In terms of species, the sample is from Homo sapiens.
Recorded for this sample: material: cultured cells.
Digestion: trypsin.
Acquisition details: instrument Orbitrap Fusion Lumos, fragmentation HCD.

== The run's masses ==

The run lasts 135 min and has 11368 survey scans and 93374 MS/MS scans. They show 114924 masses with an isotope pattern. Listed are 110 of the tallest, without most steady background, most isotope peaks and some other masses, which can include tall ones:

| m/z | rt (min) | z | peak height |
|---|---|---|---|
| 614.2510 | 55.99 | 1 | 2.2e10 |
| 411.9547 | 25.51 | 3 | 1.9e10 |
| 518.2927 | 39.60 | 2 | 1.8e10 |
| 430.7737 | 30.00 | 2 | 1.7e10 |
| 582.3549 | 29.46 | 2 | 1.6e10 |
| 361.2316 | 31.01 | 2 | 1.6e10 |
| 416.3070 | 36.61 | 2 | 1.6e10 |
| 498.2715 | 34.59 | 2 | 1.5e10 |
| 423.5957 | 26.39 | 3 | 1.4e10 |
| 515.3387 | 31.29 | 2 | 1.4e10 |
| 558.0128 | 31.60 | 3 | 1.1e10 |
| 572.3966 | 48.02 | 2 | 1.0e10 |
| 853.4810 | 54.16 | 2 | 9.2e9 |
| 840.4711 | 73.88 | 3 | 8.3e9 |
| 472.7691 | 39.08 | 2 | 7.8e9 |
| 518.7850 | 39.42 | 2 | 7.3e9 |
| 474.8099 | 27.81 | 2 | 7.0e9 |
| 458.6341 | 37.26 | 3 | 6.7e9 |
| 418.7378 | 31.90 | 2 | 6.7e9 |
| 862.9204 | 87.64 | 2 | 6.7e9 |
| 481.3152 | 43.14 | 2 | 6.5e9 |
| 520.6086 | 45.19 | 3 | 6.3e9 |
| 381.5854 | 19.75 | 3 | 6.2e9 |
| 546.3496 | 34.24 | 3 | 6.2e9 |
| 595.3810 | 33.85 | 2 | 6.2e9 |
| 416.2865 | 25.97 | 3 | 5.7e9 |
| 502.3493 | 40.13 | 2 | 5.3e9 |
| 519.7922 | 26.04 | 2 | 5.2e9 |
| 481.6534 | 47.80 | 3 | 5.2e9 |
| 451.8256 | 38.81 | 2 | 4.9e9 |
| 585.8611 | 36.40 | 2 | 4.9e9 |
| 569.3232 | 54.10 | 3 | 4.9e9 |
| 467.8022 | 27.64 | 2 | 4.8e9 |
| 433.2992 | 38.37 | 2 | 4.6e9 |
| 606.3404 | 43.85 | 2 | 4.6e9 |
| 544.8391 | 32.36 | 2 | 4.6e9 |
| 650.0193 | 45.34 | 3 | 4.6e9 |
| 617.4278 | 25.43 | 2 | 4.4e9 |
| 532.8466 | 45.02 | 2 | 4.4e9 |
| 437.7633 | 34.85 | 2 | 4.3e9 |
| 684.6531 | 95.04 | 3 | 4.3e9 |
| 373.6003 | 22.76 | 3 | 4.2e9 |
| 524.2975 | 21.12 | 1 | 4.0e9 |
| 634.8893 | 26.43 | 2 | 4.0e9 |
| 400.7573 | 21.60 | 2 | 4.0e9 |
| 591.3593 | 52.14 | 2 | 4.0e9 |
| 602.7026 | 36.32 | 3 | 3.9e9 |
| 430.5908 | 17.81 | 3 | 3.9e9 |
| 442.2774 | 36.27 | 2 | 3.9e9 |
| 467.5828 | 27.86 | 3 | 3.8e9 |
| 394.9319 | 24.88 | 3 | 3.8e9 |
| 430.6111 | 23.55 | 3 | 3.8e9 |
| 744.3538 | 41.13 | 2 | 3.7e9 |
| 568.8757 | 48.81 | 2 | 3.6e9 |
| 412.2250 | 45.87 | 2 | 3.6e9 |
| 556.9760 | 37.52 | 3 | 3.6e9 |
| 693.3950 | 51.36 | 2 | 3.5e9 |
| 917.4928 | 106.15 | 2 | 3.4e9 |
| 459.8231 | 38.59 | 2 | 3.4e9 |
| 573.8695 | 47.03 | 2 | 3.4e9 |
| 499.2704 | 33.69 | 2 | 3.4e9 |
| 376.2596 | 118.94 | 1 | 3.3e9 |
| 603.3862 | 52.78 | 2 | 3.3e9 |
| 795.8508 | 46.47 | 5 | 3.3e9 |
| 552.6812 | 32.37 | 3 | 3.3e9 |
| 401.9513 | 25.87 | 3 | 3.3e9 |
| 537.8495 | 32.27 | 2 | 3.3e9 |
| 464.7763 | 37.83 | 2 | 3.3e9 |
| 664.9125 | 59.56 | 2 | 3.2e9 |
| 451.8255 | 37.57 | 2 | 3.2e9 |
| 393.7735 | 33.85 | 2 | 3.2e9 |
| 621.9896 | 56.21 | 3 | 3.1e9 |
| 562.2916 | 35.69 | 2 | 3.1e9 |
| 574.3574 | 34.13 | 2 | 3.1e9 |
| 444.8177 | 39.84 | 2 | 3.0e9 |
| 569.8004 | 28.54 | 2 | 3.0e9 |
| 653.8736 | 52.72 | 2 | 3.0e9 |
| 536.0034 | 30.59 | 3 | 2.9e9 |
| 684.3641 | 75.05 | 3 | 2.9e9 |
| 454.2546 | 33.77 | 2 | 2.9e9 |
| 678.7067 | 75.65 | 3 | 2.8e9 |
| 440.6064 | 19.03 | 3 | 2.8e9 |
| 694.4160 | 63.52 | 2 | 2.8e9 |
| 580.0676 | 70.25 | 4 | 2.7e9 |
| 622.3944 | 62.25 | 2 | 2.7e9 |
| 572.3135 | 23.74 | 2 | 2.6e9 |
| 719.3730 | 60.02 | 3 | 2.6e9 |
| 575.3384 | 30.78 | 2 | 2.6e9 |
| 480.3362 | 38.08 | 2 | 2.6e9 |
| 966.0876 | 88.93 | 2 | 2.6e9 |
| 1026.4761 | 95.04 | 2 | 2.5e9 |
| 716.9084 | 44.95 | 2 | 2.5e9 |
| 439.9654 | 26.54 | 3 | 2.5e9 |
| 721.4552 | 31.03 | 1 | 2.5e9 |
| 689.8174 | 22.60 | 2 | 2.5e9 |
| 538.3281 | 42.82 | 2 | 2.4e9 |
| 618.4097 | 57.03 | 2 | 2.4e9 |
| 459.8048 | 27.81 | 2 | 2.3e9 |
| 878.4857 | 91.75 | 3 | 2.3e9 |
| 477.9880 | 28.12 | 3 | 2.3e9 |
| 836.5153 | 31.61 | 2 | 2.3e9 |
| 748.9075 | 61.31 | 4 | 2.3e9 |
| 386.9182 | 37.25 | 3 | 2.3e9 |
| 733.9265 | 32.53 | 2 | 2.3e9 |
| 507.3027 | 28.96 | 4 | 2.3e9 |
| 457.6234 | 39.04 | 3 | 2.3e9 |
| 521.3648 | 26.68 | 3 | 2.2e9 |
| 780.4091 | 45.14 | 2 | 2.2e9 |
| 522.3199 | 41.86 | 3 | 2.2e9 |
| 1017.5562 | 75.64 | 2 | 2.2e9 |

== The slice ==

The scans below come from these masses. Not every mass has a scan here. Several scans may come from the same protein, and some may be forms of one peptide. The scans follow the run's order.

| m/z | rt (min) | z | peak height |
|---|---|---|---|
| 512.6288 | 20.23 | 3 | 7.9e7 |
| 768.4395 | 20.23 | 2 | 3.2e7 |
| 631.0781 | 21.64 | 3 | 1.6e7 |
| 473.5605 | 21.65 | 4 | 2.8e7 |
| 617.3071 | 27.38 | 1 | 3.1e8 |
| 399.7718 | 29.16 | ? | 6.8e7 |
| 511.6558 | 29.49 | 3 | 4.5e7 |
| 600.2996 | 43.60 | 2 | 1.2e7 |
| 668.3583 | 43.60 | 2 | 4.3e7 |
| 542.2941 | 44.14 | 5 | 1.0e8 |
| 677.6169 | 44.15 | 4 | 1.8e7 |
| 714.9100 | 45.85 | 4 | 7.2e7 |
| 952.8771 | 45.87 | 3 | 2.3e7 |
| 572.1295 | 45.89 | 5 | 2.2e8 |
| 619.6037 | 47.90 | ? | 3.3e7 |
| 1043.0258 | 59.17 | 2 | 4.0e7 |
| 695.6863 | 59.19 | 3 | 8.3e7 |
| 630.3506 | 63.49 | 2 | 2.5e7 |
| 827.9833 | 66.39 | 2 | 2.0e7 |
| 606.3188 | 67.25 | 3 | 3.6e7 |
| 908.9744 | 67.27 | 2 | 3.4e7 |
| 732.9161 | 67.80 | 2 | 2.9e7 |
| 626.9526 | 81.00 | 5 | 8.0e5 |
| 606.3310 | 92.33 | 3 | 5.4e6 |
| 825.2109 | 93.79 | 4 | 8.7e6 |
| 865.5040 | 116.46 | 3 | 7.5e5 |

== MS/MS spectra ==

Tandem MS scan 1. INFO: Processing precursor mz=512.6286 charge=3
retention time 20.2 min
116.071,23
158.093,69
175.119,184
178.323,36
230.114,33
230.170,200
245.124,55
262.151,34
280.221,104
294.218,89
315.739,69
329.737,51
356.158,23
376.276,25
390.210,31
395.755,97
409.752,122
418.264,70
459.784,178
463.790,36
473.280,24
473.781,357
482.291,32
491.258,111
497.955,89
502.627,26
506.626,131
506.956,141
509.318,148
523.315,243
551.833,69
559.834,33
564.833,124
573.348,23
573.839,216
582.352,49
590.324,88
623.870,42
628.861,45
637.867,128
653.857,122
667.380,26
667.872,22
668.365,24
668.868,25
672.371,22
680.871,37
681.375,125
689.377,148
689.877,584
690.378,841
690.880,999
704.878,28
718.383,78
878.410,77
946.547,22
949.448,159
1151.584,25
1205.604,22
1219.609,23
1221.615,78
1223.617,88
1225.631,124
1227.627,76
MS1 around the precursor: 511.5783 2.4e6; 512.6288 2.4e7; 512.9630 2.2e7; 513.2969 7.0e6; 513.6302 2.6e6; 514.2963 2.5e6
Candidates, best first: {"(+229.16)-K(+229.16)AC(+57.02)QVTQSR": "99%"}
From: Dr1-associated corepressor (DRAP1, Q14919)
Fragment assignments: 158.093 y(1)-NH3, 175.119 y(1), 230.170 whole tag, 245.124 y(2)-NH3, 262.151 y(2), 294.218 b(1)^2+, 329.737 b(2)^2+, 390.210 y(3), 409.752 b(3)^2+, 473.781 b(4)^2+, 491.258 y(4), 506.626 p-H2O^3+, 506.956 p-NH3^3+, 523.315 b(5)^2+, 564.833 b(6)-H2O^2+, 573.839 b(6)^2+, 590.324 y(5), 628.861 b(7)-H2O^2+, 637.867 b(7)^2+, 672.371 b(8)-H2O^2+, 718.383 y(6), 878.410 y(7), 946.547 b(4), 949.448 y(8)

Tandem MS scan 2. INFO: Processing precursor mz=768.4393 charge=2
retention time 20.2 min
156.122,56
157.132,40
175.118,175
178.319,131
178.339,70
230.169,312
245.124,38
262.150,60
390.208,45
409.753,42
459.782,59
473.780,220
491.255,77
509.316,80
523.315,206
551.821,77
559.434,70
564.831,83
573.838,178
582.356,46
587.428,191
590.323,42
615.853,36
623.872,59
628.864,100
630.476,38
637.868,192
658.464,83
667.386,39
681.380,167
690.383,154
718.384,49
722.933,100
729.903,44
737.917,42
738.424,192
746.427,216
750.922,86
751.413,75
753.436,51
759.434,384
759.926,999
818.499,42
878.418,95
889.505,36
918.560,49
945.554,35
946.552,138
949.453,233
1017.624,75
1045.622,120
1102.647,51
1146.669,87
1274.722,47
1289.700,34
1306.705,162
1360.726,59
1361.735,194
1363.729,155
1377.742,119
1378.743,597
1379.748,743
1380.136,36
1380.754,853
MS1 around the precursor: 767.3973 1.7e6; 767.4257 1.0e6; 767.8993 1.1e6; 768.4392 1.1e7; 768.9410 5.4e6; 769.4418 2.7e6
The same neutral mass as scan 1, in a different charge state and at about the same time. Recurring here: that scan's y(1), y(2), y(3), y(4), y(5), y(6), y(7) and y(8).
Candidates, best first: {"(+229.16)-K(+229.16)AC(+57.02)QVTQSR": "99%"}
From: Dr1-associated corepressor (DRAP1, Q14919)
Fragment assignments: 175.118 y(1), 230.169 whole tag, 245.124 y(2)-NH3, 262.150 y(2), 390.208 y(3), 473.780 b(4)^2+, 491.255 y(4), 523.315 b(5)^2+, 559.434 a(1), 564.831 b(6)-H2O^2+, 573.838 b(6)^2+, 587.428 b(1), 590.323 y(5), 628.864 b(7)-H2O^2+, 630.476 a(2), 637.868 b(7)^2+, 658.464 b(2), 681.380 b(8)^2+, 718.384 y(6), 759.434 p-H2O^2+, 759.926 p-NH3^2+, 818.499 b(3), 878.418 y(7), 918.560 a(4), 946.552 b(4), 949.453 y(8), 1017.624 a(5), 1045.622 b(5), 1146.669 b(6), 1274.722 b(7)

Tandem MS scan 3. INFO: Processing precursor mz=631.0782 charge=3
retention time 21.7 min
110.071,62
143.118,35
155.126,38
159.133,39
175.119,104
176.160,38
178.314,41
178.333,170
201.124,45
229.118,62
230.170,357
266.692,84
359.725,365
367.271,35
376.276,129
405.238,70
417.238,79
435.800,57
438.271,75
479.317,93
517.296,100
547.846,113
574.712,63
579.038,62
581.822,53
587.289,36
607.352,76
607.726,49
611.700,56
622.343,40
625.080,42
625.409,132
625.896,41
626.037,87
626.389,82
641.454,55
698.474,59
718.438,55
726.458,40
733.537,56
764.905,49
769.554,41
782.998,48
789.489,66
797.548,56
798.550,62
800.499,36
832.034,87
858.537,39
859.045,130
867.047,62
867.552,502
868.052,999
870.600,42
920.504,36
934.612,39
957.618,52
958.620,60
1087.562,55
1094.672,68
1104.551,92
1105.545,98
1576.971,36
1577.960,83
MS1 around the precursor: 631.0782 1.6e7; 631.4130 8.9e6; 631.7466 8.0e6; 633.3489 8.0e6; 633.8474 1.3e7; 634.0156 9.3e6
Candidates, best first: {"AVLK(+229.16)GVHSHK(+229.16)K(+229.16)": "99%"}
From: Large ribosomal subunit protein uL23 (RPL23A, P62750)
Fragment assignments: 110.071 imm(H), 143.118 a(2), 230.170 whole tag, 367.271 y(2)^2+, 376.276 y(1), 435.800 y(3)^2+, 479.317 y(4)^2+, 547.846 y(5)^2+, 625.080 p-H2O^3+, 625.409 p-NH3^3+, 625.896 y(7)^2+, 641.454 b(4), 698.474 b(5), 733.537 y(2), 769.554 a(6), 797.548 b(6), 870.600 y(3), 934.612 b(7), 957.618 y(4), 958.620 y(4) 13C, 1094.672 y(5)

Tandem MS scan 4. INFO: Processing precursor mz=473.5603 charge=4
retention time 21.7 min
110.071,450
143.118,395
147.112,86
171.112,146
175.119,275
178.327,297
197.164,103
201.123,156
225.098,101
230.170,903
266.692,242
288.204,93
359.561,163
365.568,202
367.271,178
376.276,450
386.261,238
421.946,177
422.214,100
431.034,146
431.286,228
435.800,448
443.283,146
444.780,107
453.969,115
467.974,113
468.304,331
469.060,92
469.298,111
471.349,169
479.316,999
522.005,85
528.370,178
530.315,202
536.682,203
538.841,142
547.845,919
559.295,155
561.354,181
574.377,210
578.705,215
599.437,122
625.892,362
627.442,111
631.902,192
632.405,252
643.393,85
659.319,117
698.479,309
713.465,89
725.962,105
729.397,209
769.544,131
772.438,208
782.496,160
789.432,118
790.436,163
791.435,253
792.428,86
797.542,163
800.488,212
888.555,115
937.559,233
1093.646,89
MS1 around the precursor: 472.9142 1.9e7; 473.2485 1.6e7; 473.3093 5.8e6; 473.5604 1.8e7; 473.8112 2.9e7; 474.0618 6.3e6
Same neutral mass as scan 3, in a different charge state and at about the same time. Recurring here: scan 3's b(5), b(6), y(1), y(2)^2+, y(3)^2+, y(4)^2+, y(5)^2+ and y(7)^2+.
Candidates, best first: {"AVLK(+229.16)GVHSHK(+229.16)K(+229.16)": "99%"}
From: Large ribosomal subunit protein uL23 (RPL23A, P62750)
Fragment assignments: 110.071 imm(H), 143.118 a(2), 171.112 b(2), 225.098 internal-HS, 230.170 whole tag, 365.568 y(5)^3+, 367.271 y(2)^2+, 376.276 y(1), 431.034 y(9)^4+, 431.286 y(9)^4+ 13C, 435.800 y(3)^2+, 469.060 p-H2O^4+, 471.349 internal-LK(+229.16), 479.316 y(4)^2+, 528.370 internal-LK(+229.16)G, 536.682 y(8)^3+, 538.841 y(5)-H2O^2+, 547.845 y(5)^2+, 574.377 y(9)^3+, 625.892 y(7)^2+, 627.442 internal-VLK(+229.16)G, 698.479 b(5), 797.542 b(6)

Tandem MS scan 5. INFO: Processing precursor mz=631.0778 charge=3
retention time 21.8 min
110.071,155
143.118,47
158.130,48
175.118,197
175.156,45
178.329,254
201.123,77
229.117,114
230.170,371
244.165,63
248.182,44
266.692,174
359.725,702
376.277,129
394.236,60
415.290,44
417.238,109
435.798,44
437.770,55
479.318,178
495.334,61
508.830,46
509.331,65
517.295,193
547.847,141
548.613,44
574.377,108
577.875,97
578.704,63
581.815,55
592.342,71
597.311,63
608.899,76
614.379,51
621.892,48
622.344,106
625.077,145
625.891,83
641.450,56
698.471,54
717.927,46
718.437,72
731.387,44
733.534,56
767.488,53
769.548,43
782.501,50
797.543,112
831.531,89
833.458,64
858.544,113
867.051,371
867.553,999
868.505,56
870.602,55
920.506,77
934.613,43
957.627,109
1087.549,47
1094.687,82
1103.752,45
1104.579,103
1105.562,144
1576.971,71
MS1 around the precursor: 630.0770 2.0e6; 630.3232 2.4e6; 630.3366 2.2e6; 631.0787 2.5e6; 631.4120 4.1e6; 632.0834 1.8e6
The same neutral mass as scan 4, in a different charge state and at about the same time. Shared peaks include that scan's b(5), b(6), y(1), y(3)^2+, y(4)^2+, y(5)^2+, y(7)^2+ and y(9)^3+.
Candidates, best first: {"AVLK(+229.16)GVHSHK(+229.16)K(+229.16)": "99%"}
From: Large ribosomal subunit protein uL23 (RPL23A, P62750)
Fragment assignments: 110.071 imm(H), 143.118 a(2), 230.170 whole tag, 376.277 y(1), 435.798 y(3)^2+, 479.318 y(4)^2+, 547.847 y(5)^2+, 574.377 y(9)^3+, 625.077 p-H2O^3+, 625.891 y(7)^2+, 641.450 b(4), 698.471 b(5), 733.534 y(2), 769.548 a(6), 797.543 b(6), 870.602 y(3), 934.613 b(7), 957.627 y(4), 1094.687 y(5)

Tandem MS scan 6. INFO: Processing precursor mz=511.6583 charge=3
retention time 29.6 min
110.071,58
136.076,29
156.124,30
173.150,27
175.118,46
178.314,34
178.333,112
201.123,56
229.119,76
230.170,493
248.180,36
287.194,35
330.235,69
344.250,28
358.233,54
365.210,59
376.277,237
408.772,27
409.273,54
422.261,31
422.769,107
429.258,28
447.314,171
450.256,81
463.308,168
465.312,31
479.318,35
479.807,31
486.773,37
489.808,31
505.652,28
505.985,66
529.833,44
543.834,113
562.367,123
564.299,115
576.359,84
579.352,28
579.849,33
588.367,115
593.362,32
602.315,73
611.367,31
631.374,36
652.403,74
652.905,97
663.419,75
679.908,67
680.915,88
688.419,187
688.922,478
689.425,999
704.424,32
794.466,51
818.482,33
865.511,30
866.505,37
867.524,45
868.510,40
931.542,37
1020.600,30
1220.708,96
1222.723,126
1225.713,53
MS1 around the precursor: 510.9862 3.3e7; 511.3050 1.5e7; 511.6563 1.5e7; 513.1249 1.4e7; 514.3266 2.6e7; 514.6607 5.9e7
Candidates, best first: {"(+229.16)-QK(+229.16)ELEAK(+229.16)": "98%"}
From: Kinesin-like protein KIF22 (KIF22, Q14807)
Fragment assignments: 230.170 whole tag, 330.235 a(1), 358.233 b(1), 376.277 y(1), 422.769 b(3)^2+, 447.314 y(2), 479.318 b(4)^2+, 505.652 p-H2O^3+, 505.985 p-NH3^3+, 543.834 b(5)^2+, 576.359 y(3), 579.352 b(6)^2+, 579.849 b(6)^2+ 13C, 818.482 y(5)

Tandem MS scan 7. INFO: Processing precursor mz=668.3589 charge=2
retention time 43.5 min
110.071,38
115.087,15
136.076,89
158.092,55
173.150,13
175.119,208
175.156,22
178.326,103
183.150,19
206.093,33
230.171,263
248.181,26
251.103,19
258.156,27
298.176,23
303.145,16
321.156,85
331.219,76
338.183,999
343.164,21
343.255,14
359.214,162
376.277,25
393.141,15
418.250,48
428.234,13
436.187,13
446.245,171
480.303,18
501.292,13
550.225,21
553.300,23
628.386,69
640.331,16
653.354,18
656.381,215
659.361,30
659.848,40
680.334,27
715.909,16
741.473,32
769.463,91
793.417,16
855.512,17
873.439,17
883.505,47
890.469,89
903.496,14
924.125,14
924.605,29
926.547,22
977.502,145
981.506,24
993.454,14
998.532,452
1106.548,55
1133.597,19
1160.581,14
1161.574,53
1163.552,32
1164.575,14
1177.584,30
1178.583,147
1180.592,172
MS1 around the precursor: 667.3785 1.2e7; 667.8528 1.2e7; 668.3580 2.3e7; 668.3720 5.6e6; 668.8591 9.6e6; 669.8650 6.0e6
Candidates, best first: {"(+229.16)-ESPLLNDYR": "99%"}
From: Retrotransposon Gag-like protein 8A (RTL8A, Q9BWD3) (or a close relative)
Fragment assignments: 136.076 imm(Y), 158.092 y(1)-NH3, 175.119 y(1), 230.171 whole tag, 298.176 internal-SPL, 321.156 y(2)-NH3, 331.219 a(1), 338.183 y(2), 359.214 b(1), 393.141 internal-NDY, 418.250 a(2), 428.234 b(2)-H2O, 446.245 b(2), 550.225 y(4)-NH3, 553.300 internal-PLLND, 628.386 a(4), 656.381 b(4), 659.848 p-NH3^2+, 680.334 y(5), 741.473 a(5), 769.463 b(5), 793.417 y(6), 855.512 a(6), 873.439 y(7)-NH3, 883.505 b(6), 890.469 y(7), 977.502 y(8), 981.506 b(7)-NH3, 998.532 b(7)

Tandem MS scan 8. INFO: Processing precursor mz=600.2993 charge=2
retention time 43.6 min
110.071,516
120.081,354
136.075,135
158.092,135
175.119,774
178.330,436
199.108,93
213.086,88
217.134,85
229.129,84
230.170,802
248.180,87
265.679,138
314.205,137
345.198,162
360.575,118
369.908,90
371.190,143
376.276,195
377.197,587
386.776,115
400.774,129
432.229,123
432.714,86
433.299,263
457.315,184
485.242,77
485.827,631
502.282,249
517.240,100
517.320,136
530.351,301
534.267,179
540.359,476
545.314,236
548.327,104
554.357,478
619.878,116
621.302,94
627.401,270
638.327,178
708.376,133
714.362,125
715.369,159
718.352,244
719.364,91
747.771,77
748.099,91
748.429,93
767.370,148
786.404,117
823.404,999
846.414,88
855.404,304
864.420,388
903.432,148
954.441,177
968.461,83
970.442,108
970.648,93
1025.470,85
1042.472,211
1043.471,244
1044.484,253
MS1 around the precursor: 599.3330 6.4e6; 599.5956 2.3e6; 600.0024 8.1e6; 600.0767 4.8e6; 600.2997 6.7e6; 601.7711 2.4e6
Candidates, best first: {"(+229.16)-N(+0.98)SLYDMAR": "99%"}
From: RNA-binding protein 4 (RBM4, Q9BWF3) (or a close relative)
Fragment assignments: 136.075 imm(Y), 158.092 y(1)-NH3, 175.119 y(1), 229.129 y(2)-NH3, 230.170 whole tag, 345.198 b(1), 377.197 y(3), 432.229 b(2), 517.320 a(3), 545.314 b(3), 708.376 b(4), 823.404 b(5), 855.404 y(7), 954.441 b(6)

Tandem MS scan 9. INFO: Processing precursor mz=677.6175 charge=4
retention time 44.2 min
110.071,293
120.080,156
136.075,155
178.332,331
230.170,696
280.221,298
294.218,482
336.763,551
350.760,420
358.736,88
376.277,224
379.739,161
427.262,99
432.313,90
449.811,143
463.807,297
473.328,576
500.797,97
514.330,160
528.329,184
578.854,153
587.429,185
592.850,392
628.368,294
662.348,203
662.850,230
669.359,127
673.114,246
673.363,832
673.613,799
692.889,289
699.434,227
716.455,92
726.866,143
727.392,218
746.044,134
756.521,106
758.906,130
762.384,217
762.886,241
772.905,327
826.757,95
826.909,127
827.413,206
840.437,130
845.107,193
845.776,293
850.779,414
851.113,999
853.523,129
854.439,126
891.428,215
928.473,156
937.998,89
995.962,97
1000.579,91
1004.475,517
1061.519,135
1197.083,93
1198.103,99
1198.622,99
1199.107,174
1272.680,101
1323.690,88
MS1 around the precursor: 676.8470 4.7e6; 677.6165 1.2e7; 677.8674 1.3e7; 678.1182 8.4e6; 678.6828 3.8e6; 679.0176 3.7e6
Candidates, best first: {"(+229.16)-K(+229.16)LPEEEAEC(+57.02)YFHSRPK(+229.16)": "99%"}
From: Pyridoxine-5'-phosphate oxidase (PNPO, Q9NVS9)
Fragment assignments: 110.071 imm(H), 120.080 imm(F), 136.075 imm(Y), 230.170 whole tag, 294.218 b(1)^2+, 350.760 b(2)^2+, 358.736 y(4)^2+, 376.277 y(1), 427.262 y(5)^2+, 463.807 b(4)^2+, 473.328 y(2), 500.797 y(6)^2+, 528.329 b(5)^2+, 587.429 b(1), 592.850 b(6)^2+, 628.368 b(7)^2+, 662.348 y(8)^2+, 662.850 y(8)^2+ 13C, 673.114 p-H2O^4+, 673.363 p-NH3^4+, 673.613 p-NH3^4+ 13C, 692.889 b(8)^2+, 699.434 y(4)-NH3, 716.455 y(4), 726.866 y(9)^2+, 762.384 y(10)^2+, 762.886 y(10)^2+ 13C, 772.905 b(9)^2+, 826.909 y(11)^2+, 827.413 y(11)^2+ 13C, 853.523 y(5), 854.439 b(10)^2+, 891.428 y(12)^2+, 995.962 y(14)-NH3^2+, 1000.579 y(6), 1004.475 y(14)^2+, 1323.690 y(8)

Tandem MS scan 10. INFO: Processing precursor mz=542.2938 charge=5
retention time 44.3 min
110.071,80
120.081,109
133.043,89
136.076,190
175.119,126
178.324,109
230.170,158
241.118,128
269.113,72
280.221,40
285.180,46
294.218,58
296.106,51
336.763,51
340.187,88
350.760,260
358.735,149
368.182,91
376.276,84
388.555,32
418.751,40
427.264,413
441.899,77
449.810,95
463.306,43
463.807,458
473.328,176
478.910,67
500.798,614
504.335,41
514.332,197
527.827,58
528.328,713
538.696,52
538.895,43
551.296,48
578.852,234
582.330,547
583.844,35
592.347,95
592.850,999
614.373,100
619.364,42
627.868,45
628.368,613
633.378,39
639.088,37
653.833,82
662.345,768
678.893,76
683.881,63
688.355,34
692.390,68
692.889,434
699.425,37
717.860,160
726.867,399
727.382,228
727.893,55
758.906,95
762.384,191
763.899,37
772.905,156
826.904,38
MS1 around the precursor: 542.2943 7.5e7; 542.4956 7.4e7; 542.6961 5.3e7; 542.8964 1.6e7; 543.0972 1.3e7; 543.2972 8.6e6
Same neutral mass as scan 9, at another charge and at about the same time. The peaks in common include that scan's y(2), y(4)^2+, y(5)^2+, y(6)^2+, y(8)^2+, y(9)^2+, y(10)^2+ and y(11)^2+.
Candidates, best first: {"(+229.16)-K(+229.16)LPEEEAEC(+57.02)YFHSRPK(+229.16)": "99%"}
From: Pyridoxine-5'-phosphate oxidase (PNPO, Q9NVS9)
Fragment assignments: 110.071 imm(H), 120.081 imm(F), 133.043 imm(C(cam)), 136.076 imm(Y), 230.170 whole tag, 285.180 y(5)^3+, 294.218 b(1)^2+, 340.187 internal-LPE, 350.760 b(2)^2+, 358.735 y(4)^2+, 376.276 y(1), 388.555 y(7)^3+, 418.751 y(5)-NH3^2+, 427.264 y(5)^2+, 441.899 y(8)^3+, 463.807 b(4)^2+, 473.328 y(2), 500.798 y(6)^2+, 528.328 b(5)^2+, 538.696 p-H2O^5+, 538.895 p-NH3^5+, 582.330 y(7)^2+, 583.844 b(6)-H2O^2+, 592.850 b(6)^2+, 619.364 b(7)-H2O^2+, 628.368 b(7)^2+, 653.833 y(8)-NH3^2+, 662.345 y(8)^2+, 683.881 b(8)-H2O^2+, 692.889 b(8)^2+, 717.860 y(9)-H2O^2+, 726.867 y(9)^2+, 762.384 y(10)^2+, 763.899 b(9)-H2O^2+, 772.905 b(9)^2+, 826.904 y(11)^2+

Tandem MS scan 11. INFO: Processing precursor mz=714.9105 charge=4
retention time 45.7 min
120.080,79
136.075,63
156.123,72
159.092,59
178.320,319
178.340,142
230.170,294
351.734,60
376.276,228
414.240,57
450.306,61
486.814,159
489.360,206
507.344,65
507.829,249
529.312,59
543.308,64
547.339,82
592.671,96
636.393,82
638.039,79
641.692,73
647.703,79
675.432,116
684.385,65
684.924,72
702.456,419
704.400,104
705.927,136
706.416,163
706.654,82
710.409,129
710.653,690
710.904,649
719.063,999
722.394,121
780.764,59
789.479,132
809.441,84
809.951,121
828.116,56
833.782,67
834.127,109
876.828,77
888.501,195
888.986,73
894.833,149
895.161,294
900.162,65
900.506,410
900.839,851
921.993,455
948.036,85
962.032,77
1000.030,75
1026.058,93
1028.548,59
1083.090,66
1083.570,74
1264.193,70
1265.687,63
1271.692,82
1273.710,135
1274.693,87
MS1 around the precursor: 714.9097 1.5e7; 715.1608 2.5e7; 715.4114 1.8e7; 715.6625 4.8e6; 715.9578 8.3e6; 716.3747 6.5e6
Candidates, best first: {"(+229.16)-K(+229.16)DVGRPQPGRENFQNWLK(+229.16)": "99%"}
From: Transgelin-2 (TAGLN2, P37802)
Fragment assignments: 120.080 imm(F), 159.092 imm(W), 230.170 whole tag, 351.734 b(2)^2+, 376.276 y(1), 489.360 y(2), 507.829 b(5)^2+, 547.339 b(6)-H2O^2+, 675.432 y(3), 702.456 b(2), 710.409 p-H2O^4+, 710.653 p-NH3^4+, 710.904 p-NH3^4+ 13C, 719.063 y(16)^3+, 789.479 y(4), 809.441 y(11)^2+, 888.501 b(12)-NH3^2+, 900.506 y(5)-NH3, 921.993 y(13)^2+, 962.032 b(13)-NH3^2+, 1000.030 y(14)^2+, 1026.058 b(14)-NH3^2+, 1028.548 y(15)^2+, 1083.090 b(15)-NH3^2+

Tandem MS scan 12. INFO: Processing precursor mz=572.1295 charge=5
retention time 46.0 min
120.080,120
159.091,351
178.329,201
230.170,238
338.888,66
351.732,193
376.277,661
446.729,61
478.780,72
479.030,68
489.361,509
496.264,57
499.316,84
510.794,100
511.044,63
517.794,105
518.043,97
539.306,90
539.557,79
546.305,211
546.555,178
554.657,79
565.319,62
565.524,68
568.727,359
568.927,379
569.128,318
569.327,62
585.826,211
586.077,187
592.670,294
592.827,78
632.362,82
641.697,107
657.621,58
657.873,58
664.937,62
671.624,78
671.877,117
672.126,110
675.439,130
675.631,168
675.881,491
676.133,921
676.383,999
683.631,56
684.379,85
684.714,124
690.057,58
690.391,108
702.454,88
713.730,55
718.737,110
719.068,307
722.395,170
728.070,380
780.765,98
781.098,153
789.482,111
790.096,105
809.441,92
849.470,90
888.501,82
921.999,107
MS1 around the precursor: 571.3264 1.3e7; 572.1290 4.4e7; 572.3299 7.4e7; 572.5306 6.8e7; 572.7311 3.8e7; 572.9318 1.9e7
The same neutral mass as scan 11, at another charge and at about the same time. Recurring here: scan 11's b(2)^2+, y(1), y(2), y(3), y(4), y(11)^2+, y(13)^2+ and y(16)^3+.
Candidates, best first: {"(+229.16)-K(+229.16)DVGRPQPGRENFQNWLK(+229.16)": "90%"}
From: Transgelin-2 (TAGLN2, P37802)
Fragment assignments: 120.080 imm(F), 159.091 imm(W), 230.170 whole tag, 338.888 b(5)^3+, 351.732 b(2)^2+, 376.277 y(1), 489.361 y(2), 499.316 b(5)-NH3^2+, 568.727 p-NH3^5+, 568.927 p-NH3^5+ 13C, 569.128 p-NH3^5+ 13C2, 569.327 p-NH3^5+ 13C3, 675.439 y(3), 690.057 b(14)^3+, 690.391 b(14)^3+ 13C, 702.454 b(2), 719.068 y(16)^3+, 728.070 b(15)^3+, 789.482 y(4), 790.096 b(16)^3+, 809.441 y(11)^2+, 888.501 b(12)-NH3^2+, 921.999 y(13)^2+

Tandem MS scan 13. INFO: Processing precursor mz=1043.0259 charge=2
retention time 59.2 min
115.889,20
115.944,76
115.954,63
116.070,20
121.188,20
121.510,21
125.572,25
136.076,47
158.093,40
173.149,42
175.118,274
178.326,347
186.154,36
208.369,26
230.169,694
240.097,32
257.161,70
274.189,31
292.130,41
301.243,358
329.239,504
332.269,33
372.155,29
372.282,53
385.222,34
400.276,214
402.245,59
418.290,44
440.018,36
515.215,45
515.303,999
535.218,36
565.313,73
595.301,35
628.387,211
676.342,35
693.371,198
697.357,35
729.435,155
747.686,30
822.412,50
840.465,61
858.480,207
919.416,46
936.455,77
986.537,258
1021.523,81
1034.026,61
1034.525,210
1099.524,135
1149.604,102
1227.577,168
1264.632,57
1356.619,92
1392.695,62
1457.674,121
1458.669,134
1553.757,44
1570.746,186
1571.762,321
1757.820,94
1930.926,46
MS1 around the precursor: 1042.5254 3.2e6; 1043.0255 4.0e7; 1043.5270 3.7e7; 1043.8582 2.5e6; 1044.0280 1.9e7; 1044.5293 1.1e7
Candidates, best first: {"(+229.16)-VADLTEQYNEQYGAVR": "99%"}
From: RNA-binding protein 4 (RBM4, Q9BWF3)
Fragment assignments: 136.076 imm(Y), 158.093 y(1)-NH3, 175.118 y(1), 230.169 whole tag, 257.161 y(2)-NH3, 274.189 y(2), 292.130 internal-QY, 301.243 a(1), 329.239 b(1), 372.282 a(2), 385.222 y(4)-NH3, 400.276 b(2), 402.245 y(4), 515.303 b(3), 535.218 internal-EQYN, 565.313 y(5), 628.387 b(4), 676.342 y(6)-NH3, 693.371 y(6), 729.435 b(5), 822.412 y(7), 840.465 b(6)-H2O, 858.480 b(6), 919.416 y(8)-NH3, 936.455 y(8), 986.537 b(7), 1034.026 p-H2O^2+, 1034.525 p-NH3^2+, 1099.524 y(9), 1149.604 b(8), 1227.577 y(10), 1356.619 y(11), 1392.695 b(10), 1457.674 y(12), 1458.669 y(12) 13C, 1570.746 y(13), 1571.762 y(13) 13C

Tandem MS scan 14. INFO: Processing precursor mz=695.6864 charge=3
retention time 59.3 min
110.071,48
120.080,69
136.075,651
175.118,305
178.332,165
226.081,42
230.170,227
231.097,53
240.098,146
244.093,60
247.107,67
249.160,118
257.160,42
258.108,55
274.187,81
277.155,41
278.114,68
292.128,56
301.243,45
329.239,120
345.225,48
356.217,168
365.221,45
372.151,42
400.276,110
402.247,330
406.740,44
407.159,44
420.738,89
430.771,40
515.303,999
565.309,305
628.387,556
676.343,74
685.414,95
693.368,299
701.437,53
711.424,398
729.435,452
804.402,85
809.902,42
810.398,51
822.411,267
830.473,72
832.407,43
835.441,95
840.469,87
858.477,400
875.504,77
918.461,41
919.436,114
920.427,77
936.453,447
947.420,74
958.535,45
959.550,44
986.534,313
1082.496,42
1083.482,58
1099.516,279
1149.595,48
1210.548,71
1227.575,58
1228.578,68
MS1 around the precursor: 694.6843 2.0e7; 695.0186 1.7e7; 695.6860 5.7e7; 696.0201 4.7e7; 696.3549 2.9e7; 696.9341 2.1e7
Same neutral mass as scan 13, at another charge and at about the same time. Recurring here: scan 13's y(2), y(4), y(5), y(6), y(7), y(8), y(9) and y(10).
Candidates, best first: {"(+229.16)-VADLTEQYNEQYGAVR": "99%"}
From: RNA-binding protein 4 (RBM4, Q9BWF3)
Fragment assignments: 136.075 imm(Y), 175.118 y(1), 226.081 internal-NE-H2O, 230.170 whole tag, 231.097 internal-TE, 240.098 internal-EQ-H2O, 244.093 internal-NE, 257.160 y(2)-NH3, 258.108 internal-EQ, 274.187 y(2), 278.114 internal-YN, 292.128 internal-QY, 301.243 a(1), 329.239 b(1), 345.225 y(3), 372.151 internal-NEQ, 400.276 b(2), 402.247 y(4), 407.159 internal-YNE, 515.303 b(3), 565.309 y(5), 628.387 b(4), 676.343 y(6)-NH3, 693.368 y(6), 701.437 a(5), 711.424 b(5)-H2O, 729.435 b(5), 804.402 y(7)-H2O, 822.411 y(7), 840.469 b(6)-H2O, 858.477 b(6), 936.453 y(8), 958.535 a(7), 986.534 b(7), 1082.496 y(9)-NH3, 1099.516 y(9), 1149.595 b(8), 1210.548 y(10)-NH3, 1227.575 y(10), 1228.578 y(10) 13C

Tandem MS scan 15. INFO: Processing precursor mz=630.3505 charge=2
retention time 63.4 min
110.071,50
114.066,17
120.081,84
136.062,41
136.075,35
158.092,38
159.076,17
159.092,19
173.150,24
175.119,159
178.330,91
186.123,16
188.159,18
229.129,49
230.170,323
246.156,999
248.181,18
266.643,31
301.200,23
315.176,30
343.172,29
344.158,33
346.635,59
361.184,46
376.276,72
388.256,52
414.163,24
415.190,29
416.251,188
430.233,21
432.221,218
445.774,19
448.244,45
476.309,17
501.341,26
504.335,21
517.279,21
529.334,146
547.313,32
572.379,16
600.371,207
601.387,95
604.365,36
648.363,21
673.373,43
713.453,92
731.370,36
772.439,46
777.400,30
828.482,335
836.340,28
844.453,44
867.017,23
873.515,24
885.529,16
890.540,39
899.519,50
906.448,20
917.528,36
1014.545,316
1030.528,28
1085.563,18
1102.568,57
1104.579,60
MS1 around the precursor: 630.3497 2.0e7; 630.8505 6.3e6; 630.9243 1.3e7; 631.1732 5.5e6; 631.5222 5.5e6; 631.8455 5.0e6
Candidates, best first: {"(+229.16)-WVIEAAEGR": "35%", "(+229.16)-WIVEAAEGR": "5%", "another sequence or form": "60%"}
From: Seizure 6-like protein 2 (SEZ6L2, Q6UXD5), if the peptide is right
Fragment assignments, taking the likeliest candidate: 158.092 y(1)-NH3, 159.092 imm(W), 175.119 y(1), 230.170 whole tag, 343.172 y(3)-H2O, 344.158 y(3)-NH3, 361.184 y(3), 388.256 a(1), 415.190 y(4)-NH3, 416.251 b(1), 432.221 y(4), 828.482 b(5), 844.453 y(8), 899.519 b(6)

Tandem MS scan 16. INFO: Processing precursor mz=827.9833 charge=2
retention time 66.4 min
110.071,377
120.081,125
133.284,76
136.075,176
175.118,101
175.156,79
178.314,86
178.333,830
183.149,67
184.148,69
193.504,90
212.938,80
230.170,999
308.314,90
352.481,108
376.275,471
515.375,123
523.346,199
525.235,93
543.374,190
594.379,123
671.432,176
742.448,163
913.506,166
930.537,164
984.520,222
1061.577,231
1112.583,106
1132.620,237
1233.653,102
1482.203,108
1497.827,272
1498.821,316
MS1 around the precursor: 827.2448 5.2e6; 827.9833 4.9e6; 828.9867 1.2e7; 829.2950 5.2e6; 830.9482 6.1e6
Candidates, best first: {"(+229.16)-K(+72.02)IQASTMAFK(+229.16)": "75%", "another sequence or form": "25%"}
From: Transgelin-2 (TAGLN2, P37802), if the peptide is right
Fragment assignments: 120.081 imm(F), 230.170 whole tag, 376.275 y(1), 515.375 a(2), 523.346 y(2), 543.374 b(2), 594.379 y(3), 671.432 b(3), 913.506 y(6), 930.537 b(6), 984.520 y(7), 1061.577 b(7), 1112.583 y(8), 1132.620 b(8)

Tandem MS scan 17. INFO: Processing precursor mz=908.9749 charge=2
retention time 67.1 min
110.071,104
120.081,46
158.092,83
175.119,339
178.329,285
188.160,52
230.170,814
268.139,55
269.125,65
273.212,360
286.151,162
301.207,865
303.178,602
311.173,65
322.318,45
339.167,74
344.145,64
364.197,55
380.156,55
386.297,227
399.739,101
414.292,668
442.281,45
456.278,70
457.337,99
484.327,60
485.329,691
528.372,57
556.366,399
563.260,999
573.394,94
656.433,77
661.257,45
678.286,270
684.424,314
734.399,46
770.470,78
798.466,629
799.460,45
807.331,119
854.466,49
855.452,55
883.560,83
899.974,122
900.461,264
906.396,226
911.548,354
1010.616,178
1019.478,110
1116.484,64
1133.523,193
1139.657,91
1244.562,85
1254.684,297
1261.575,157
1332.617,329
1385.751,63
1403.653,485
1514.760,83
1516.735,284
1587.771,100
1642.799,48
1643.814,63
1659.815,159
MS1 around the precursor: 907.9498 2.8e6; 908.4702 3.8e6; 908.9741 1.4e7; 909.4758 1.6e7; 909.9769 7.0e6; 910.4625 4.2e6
Candidates, best first: {"(+229.16)-ALAAQNIVEDMEQR": "99%"}
From: UDP-N-acetylhexosamine pyrophosphorylase (UAP1, Q16222)
Fragment assignments: 158.092 y(1)-NH3, 175.119 y(1), 230.170 whole tag, 273.212 a(1), 286.151 y(2)-NH3, 301.207 b(1), 303.178 y(2), 344.145 internal-VED, 386.297 a(2), 414.292 b(2), 457.337 a(3), 485.329 b(3), 528.372 a(4), 556.366 b(4), 563.260 y(4), 661.257 y(5)-NH3, 678.286 y(5), 684.424 b(5), 770.470 a(6), 798.466 b(6), 807.331 y(6), 883.560 a(7), 899.974 p-H2O^2+, 900.461 p-NH3^2+, 906.396 y(7), 911.548 b(7), 1010.616 b(8), 1019.478 y(8), 1116.484 y(9)-NH3, 1133.523 y(9), 1139.657 b(9), 1244.562 y(10)-NH3, 1254.684 b(10), 1261.575 y(10), 1332.617 y(11), 1403.653 y(12), 1514.760 b(12), 1516.735 y(13)

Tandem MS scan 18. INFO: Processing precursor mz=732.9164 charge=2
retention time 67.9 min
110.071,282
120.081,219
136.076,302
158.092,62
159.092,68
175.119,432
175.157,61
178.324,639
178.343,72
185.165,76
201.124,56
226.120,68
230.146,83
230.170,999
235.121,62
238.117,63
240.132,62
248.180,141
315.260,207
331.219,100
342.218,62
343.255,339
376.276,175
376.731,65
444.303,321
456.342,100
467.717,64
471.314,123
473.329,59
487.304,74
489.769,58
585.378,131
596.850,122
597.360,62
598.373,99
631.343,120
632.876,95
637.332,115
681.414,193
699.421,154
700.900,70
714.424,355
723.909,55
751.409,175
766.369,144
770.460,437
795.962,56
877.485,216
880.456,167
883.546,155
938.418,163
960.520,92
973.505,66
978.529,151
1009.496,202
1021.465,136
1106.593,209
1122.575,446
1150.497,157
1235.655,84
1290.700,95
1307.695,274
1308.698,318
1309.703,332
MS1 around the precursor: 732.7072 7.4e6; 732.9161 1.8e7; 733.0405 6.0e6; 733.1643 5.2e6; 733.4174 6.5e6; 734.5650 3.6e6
Candidates, best first: {"(+229.16)-LLEEYTQLAR": "99%"}
From: Deaminated glutathione amidase (NIT1, Q86X76)
Fragment assignments: 136.076 imm(Y), 158.092 y(1)-NH3, 175.119 y(1), 230.170 whole tag, 315.260 a(1), 342.218 y(3)-NH3, 343.255 b(1), 456.342 b(2), 487.304 y(4), 585.378 b(3), 714.424 b(4), 723.909 p-H2O^2+, 751.409 y(6), 877.485 b(5), 880.456 y(7), 960.520 b(6)-H2O, 978.529 b(6), 1009.496 y(8), 1106.593 b(7), 1122.575 y(9), 1290.700 b(9)

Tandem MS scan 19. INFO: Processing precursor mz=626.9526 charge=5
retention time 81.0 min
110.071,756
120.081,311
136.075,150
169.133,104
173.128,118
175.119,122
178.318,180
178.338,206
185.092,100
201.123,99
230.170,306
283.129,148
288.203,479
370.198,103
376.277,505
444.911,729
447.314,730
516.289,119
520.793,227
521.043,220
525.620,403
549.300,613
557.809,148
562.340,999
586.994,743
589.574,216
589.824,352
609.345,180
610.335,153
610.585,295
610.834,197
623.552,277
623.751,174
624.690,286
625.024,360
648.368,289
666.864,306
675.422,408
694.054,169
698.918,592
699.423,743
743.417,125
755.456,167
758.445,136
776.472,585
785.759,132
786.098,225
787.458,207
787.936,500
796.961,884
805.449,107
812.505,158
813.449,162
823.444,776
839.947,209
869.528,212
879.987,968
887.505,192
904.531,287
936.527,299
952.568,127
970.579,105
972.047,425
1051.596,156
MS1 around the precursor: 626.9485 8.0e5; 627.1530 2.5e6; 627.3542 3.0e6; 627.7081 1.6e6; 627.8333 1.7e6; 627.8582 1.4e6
Candidates, best first: {"(+229.16)-SRK(+229.16)EEEDLEALIAHFQTLDAK(+229.16)": "99%"}
From: Kelch domain-containing protein 4 (KLHDC4, Q8TBB5)
Fragment assignments: 110.071 imm(H), 120.081 imm(F), 230.170 whole tag, 376.277 y(1), 444.911 b(7)^3+, 447.314 y(2), 525.620 b(9)^3+, 549.300 b(10)^3+, 562.340 y(3), 586.994 b(11)^3+, 609.345 b(6)^2+, 623.552 p-NH3^5+, 623.751 p-NH3^5+ 13C, 624.690 b(12)^3+, 625.024 b(12)^3+ 13C, 648.368 b(13)^3+, 666.864 b(7)^2+, 675.422 y(4), 694.054 b(14)^3+, 776.472 y(5), 785.759 b(16)^3+, 786.098 b(16)^3+ 13C, 823.444 b(10)^2+, 879.987 b(11)^2+, 887.505 y(6)-NH3, 904.531 y(6), 936.527 b(12)^2+, 972.047 b(13)^2+, 1051.596 y(7)

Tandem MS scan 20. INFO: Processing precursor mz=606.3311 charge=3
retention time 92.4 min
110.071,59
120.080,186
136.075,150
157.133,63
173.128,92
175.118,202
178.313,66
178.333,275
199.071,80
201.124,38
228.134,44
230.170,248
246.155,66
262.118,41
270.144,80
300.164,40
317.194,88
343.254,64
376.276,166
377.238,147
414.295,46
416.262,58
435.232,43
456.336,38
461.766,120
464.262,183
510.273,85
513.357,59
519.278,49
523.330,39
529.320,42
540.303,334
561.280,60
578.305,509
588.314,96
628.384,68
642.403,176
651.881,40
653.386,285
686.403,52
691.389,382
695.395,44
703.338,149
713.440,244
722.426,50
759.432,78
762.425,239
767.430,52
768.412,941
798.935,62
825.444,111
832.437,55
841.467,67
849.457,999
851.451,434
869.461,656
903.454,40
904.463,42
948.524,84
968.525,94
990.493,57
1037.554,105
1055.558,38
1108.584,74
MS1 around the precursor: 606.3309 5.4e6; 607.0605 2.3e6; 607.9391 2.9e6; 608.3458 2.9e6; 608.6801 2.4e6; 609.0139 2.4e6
Candidates, best first: {"(+229.16)-FYLDTVSALNFAAR": "99%"}
From: Kinesin-like protein KIF22 (KIF22, Q14807)
Fragment assignments: 120.080 imm(F), 136.075 imm(Y), 173.128 internal-TV-CO, 175.118 y(1), 201.124 internal-TV, 228.134 internal-LN, 230.170 whole tag, 246.155 y(2), 262.118 internal-NF, 300.164 y(3)-NH3, 317.194 y(3), 377.238 b(1), 464.262 y(4), 540.303 b(2), 561.280 y(5)-NH3, 578.305 y(5), 653.386 b(3), 691.389 y(6), 762.425 y(7), 768.412 b(4), 832.437 y(8)-NH3, 841.467 a(5), 849.457 y(8), 851.451 b(5)-H2O, 869.461 b(5), 948.524 y(9), 968.525 b(6), 1037.554 b(7)-H2O, 1055.558 b(7), 1108.584 b(8)-H2O

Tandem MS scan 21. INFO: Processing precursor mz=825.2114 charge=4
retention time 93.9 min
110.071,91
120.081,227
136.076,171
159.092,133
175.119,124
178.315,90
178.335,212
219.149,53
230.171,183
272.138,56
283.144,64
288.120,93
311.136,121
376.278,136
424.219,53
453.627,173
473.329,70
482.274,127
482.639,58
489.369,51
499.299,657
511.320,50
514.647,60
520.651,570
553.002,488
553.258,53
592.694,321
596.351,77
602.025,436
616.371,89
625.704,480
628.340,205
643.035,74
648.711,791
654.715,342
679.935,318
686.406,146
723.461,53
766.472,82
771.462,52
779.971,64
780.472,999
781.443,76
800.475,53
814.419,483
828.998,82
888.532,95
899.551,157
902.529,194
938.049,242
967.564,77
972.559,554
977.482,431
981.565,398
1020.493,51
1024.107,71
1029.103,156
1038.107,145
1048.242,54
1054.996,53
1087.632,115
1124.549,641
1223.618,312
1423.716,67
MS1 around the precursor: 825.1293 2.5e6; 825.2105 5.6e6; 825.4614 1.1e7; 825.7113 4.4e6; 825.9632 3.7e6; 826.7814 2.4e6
Candidates, best first: {"(+229.16)-K(+229.16)GK(+229.16)ELDSNPFASLVFYWEPLNR": "99%"}
From: Pyridoxine-5'-phosphate oxidase (PNPO, Q9NVS9)
Fragment assignments: 120.081 imm(F), 136.076 imm(Y), 159.092 imm(W), 175.119 y(1), 230.171 whole tag, 272.138 y(2)-NH3, 283.144 internal-FY-CO, 311.136 internal-FY, 453.627 b(6)^3+, 482.274 y(4)-NH3, 482.639 b(7)^3+, 499.299 y(4), 520.651 b(8)^3+, 553.002 b(9)^3+, 602.025 b(10)^3+, 625.704 b(11)^3+, 628.340 y(5), 654.715 b(12)^3+, 679.935 b(6)^2+, 771.462 b(8)-H2O^2+, 780.472 b(8)^2+, 814.419 y(6), 828.998 b(9)^2+, 902.529 b(10)^2+, 938.049 b(11)^2+, 972.559 b(12)-H2O^2+, 977.482 y(7), 981.565 b(12)^2+, 1029.103 b(13)-H2O^2+, 1038.107 b(13)^2+, 1087.632 b(14)^2+, 1124.549 y(8), 1223.618 y(9)

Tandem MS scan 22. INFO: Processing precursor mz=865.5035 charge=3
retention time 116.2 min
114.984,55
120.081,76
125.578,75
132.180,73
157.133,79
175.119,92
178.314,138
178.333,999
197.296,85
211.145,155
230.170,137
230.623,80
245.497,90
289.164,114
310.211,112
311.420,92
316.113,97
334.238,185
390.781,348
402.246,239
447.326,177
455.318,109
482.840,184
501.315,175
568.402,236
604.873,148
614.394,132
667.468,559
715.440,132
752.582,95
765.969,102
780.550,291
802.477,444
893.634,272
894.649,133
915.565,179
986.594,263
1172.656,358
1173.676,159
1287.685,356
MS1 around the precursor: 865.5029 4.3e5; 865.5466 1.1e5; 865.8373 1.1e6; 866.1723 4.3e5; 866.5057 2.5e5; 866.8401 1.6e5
Candidates, best first: no peptide assigned

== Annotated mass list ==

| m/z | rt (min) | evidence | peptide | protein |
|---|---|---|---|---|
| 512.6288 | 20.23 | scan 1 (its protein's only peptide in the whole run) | (+229.16)-K(+229.16)AC(+57.02)QVTQSR | DRAP1 (rests on one peptide) |
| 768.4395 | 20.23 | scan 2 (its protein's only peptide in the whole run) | (+229.16)-K(+229.16)AC(+57.02)QVTQSR | DRAP1 (rests on one peptide) |
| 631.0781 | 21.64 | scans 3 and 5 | AVLK(+229.16)GVHSHK(+229.16)K(+229.16) | RPL23A |
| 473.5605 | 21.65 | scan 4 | AVLK(+229.16)GVHSHK(+229.16)K(+229.16) | RPL23A |
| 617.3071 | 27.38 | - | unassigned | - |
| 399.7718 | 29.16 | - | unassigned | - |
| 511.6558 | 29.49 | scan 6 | (+229.16)-QK(+229.16)ELEAK(+229.16) | KIF22 |
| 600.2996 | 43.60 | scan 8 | (+229.16)-N(+0.98)SLYDMAR | RBM4 (or a close relative) |
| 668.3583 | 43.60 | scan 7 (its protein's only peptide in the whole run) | (+229.16)-ESPLLNDYR | RTL8A (or a close relative) (rests on one peptide) |
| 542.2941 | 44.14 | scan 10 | (+229.16)-K(+229.16)LPEEEAEC(+57.02)YFHSRPK(+229.16) | PNPO |
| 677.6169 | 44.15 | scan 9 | (+229.16)-K(+229.16)LPEEEAEC(+57.02)YFHSRPK(+229.16) | PNPO |
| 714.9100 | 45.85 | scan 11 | (+229.16)-K(+229.16)DVGRPQPGRENFQNWLK(+229.16) | TAGLN2 |
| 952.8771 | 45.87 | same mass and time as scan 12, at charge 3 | (+229.16)-K(+229.16)DVGRPQPGRENFQNWLK(+229.16) | TAGLN2 |
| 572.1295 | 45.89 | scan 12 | (+229.16)-K(+229.16)DVGRPQPGRENFQNWLK(+229.16) | TAGLN2 |
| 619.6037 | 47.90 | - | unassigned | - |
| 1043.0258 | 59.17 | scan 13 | (+229.16)-VADLTEQYNEQYGAVR | RBM4 |
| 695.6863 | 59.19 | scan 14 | (+229.16)-VADLTEQYNEQYGAVR | RBM4 |
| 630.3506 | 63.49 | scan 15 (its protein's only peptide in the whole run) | (+229.16)-WVIEAAEGR (only a guess) | SEZ6L2, if the peptide is right (rests on one peptide) |
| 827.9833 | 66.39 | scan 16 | (+229.16)-K(+72.02)IQASTMAFK(+229.16) (uncertain) | TAGLN2, if the peptide is right |
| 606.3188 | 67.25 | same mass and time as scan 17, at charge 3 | (+229.16)-ALAAQNIVEDMEQR | UAP1 |
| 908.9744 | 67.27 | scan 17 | (+229.16)-ALAAQNIVEDMEQR | UAP1 |
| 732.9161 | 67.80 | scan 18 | (+229.16)-LLEEYTQLAR | NIT1 |
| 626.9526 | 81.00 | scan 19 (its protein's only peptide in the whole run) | (+229.16)-SRK(+229.16)EEEDLEALIAHFQTLDAK(+229.16) | KLHDC4 (rests on one peptide) |
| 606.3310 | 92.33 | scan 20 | (+229.16)-FYLDTVSALNFAAR | KIF22 |
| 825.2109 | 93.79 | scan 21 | (+229.16)-K(+229.16)GK(+229.16)ELDSNPFASLVFYWEPLNR | PNPO |
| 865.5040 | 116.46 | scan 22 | unassigned | - |

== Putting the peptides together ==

- Scans 6 and 20: 2 peptides of Kinesin-like protein KIF22 (KIF22, Q14807). These scans cover residues 351-364 and 489-495 of its 665 residues.
- Scans 8, 13 and 14: 2 peptides of RNA-binding protein 4 (RBM4, Q9BWF3). These scans cover residues 183-198 and 342-349 of its 364 residues. 1 of the peptides could also come from a close relative.
- Scans 9, 10 and 21: 2 peptides of Pyridoxine-5'-phosphate oxidase (PNPO, Q9NVS9). These scans cover residues 117-138 and 148-163 of its 261 residues.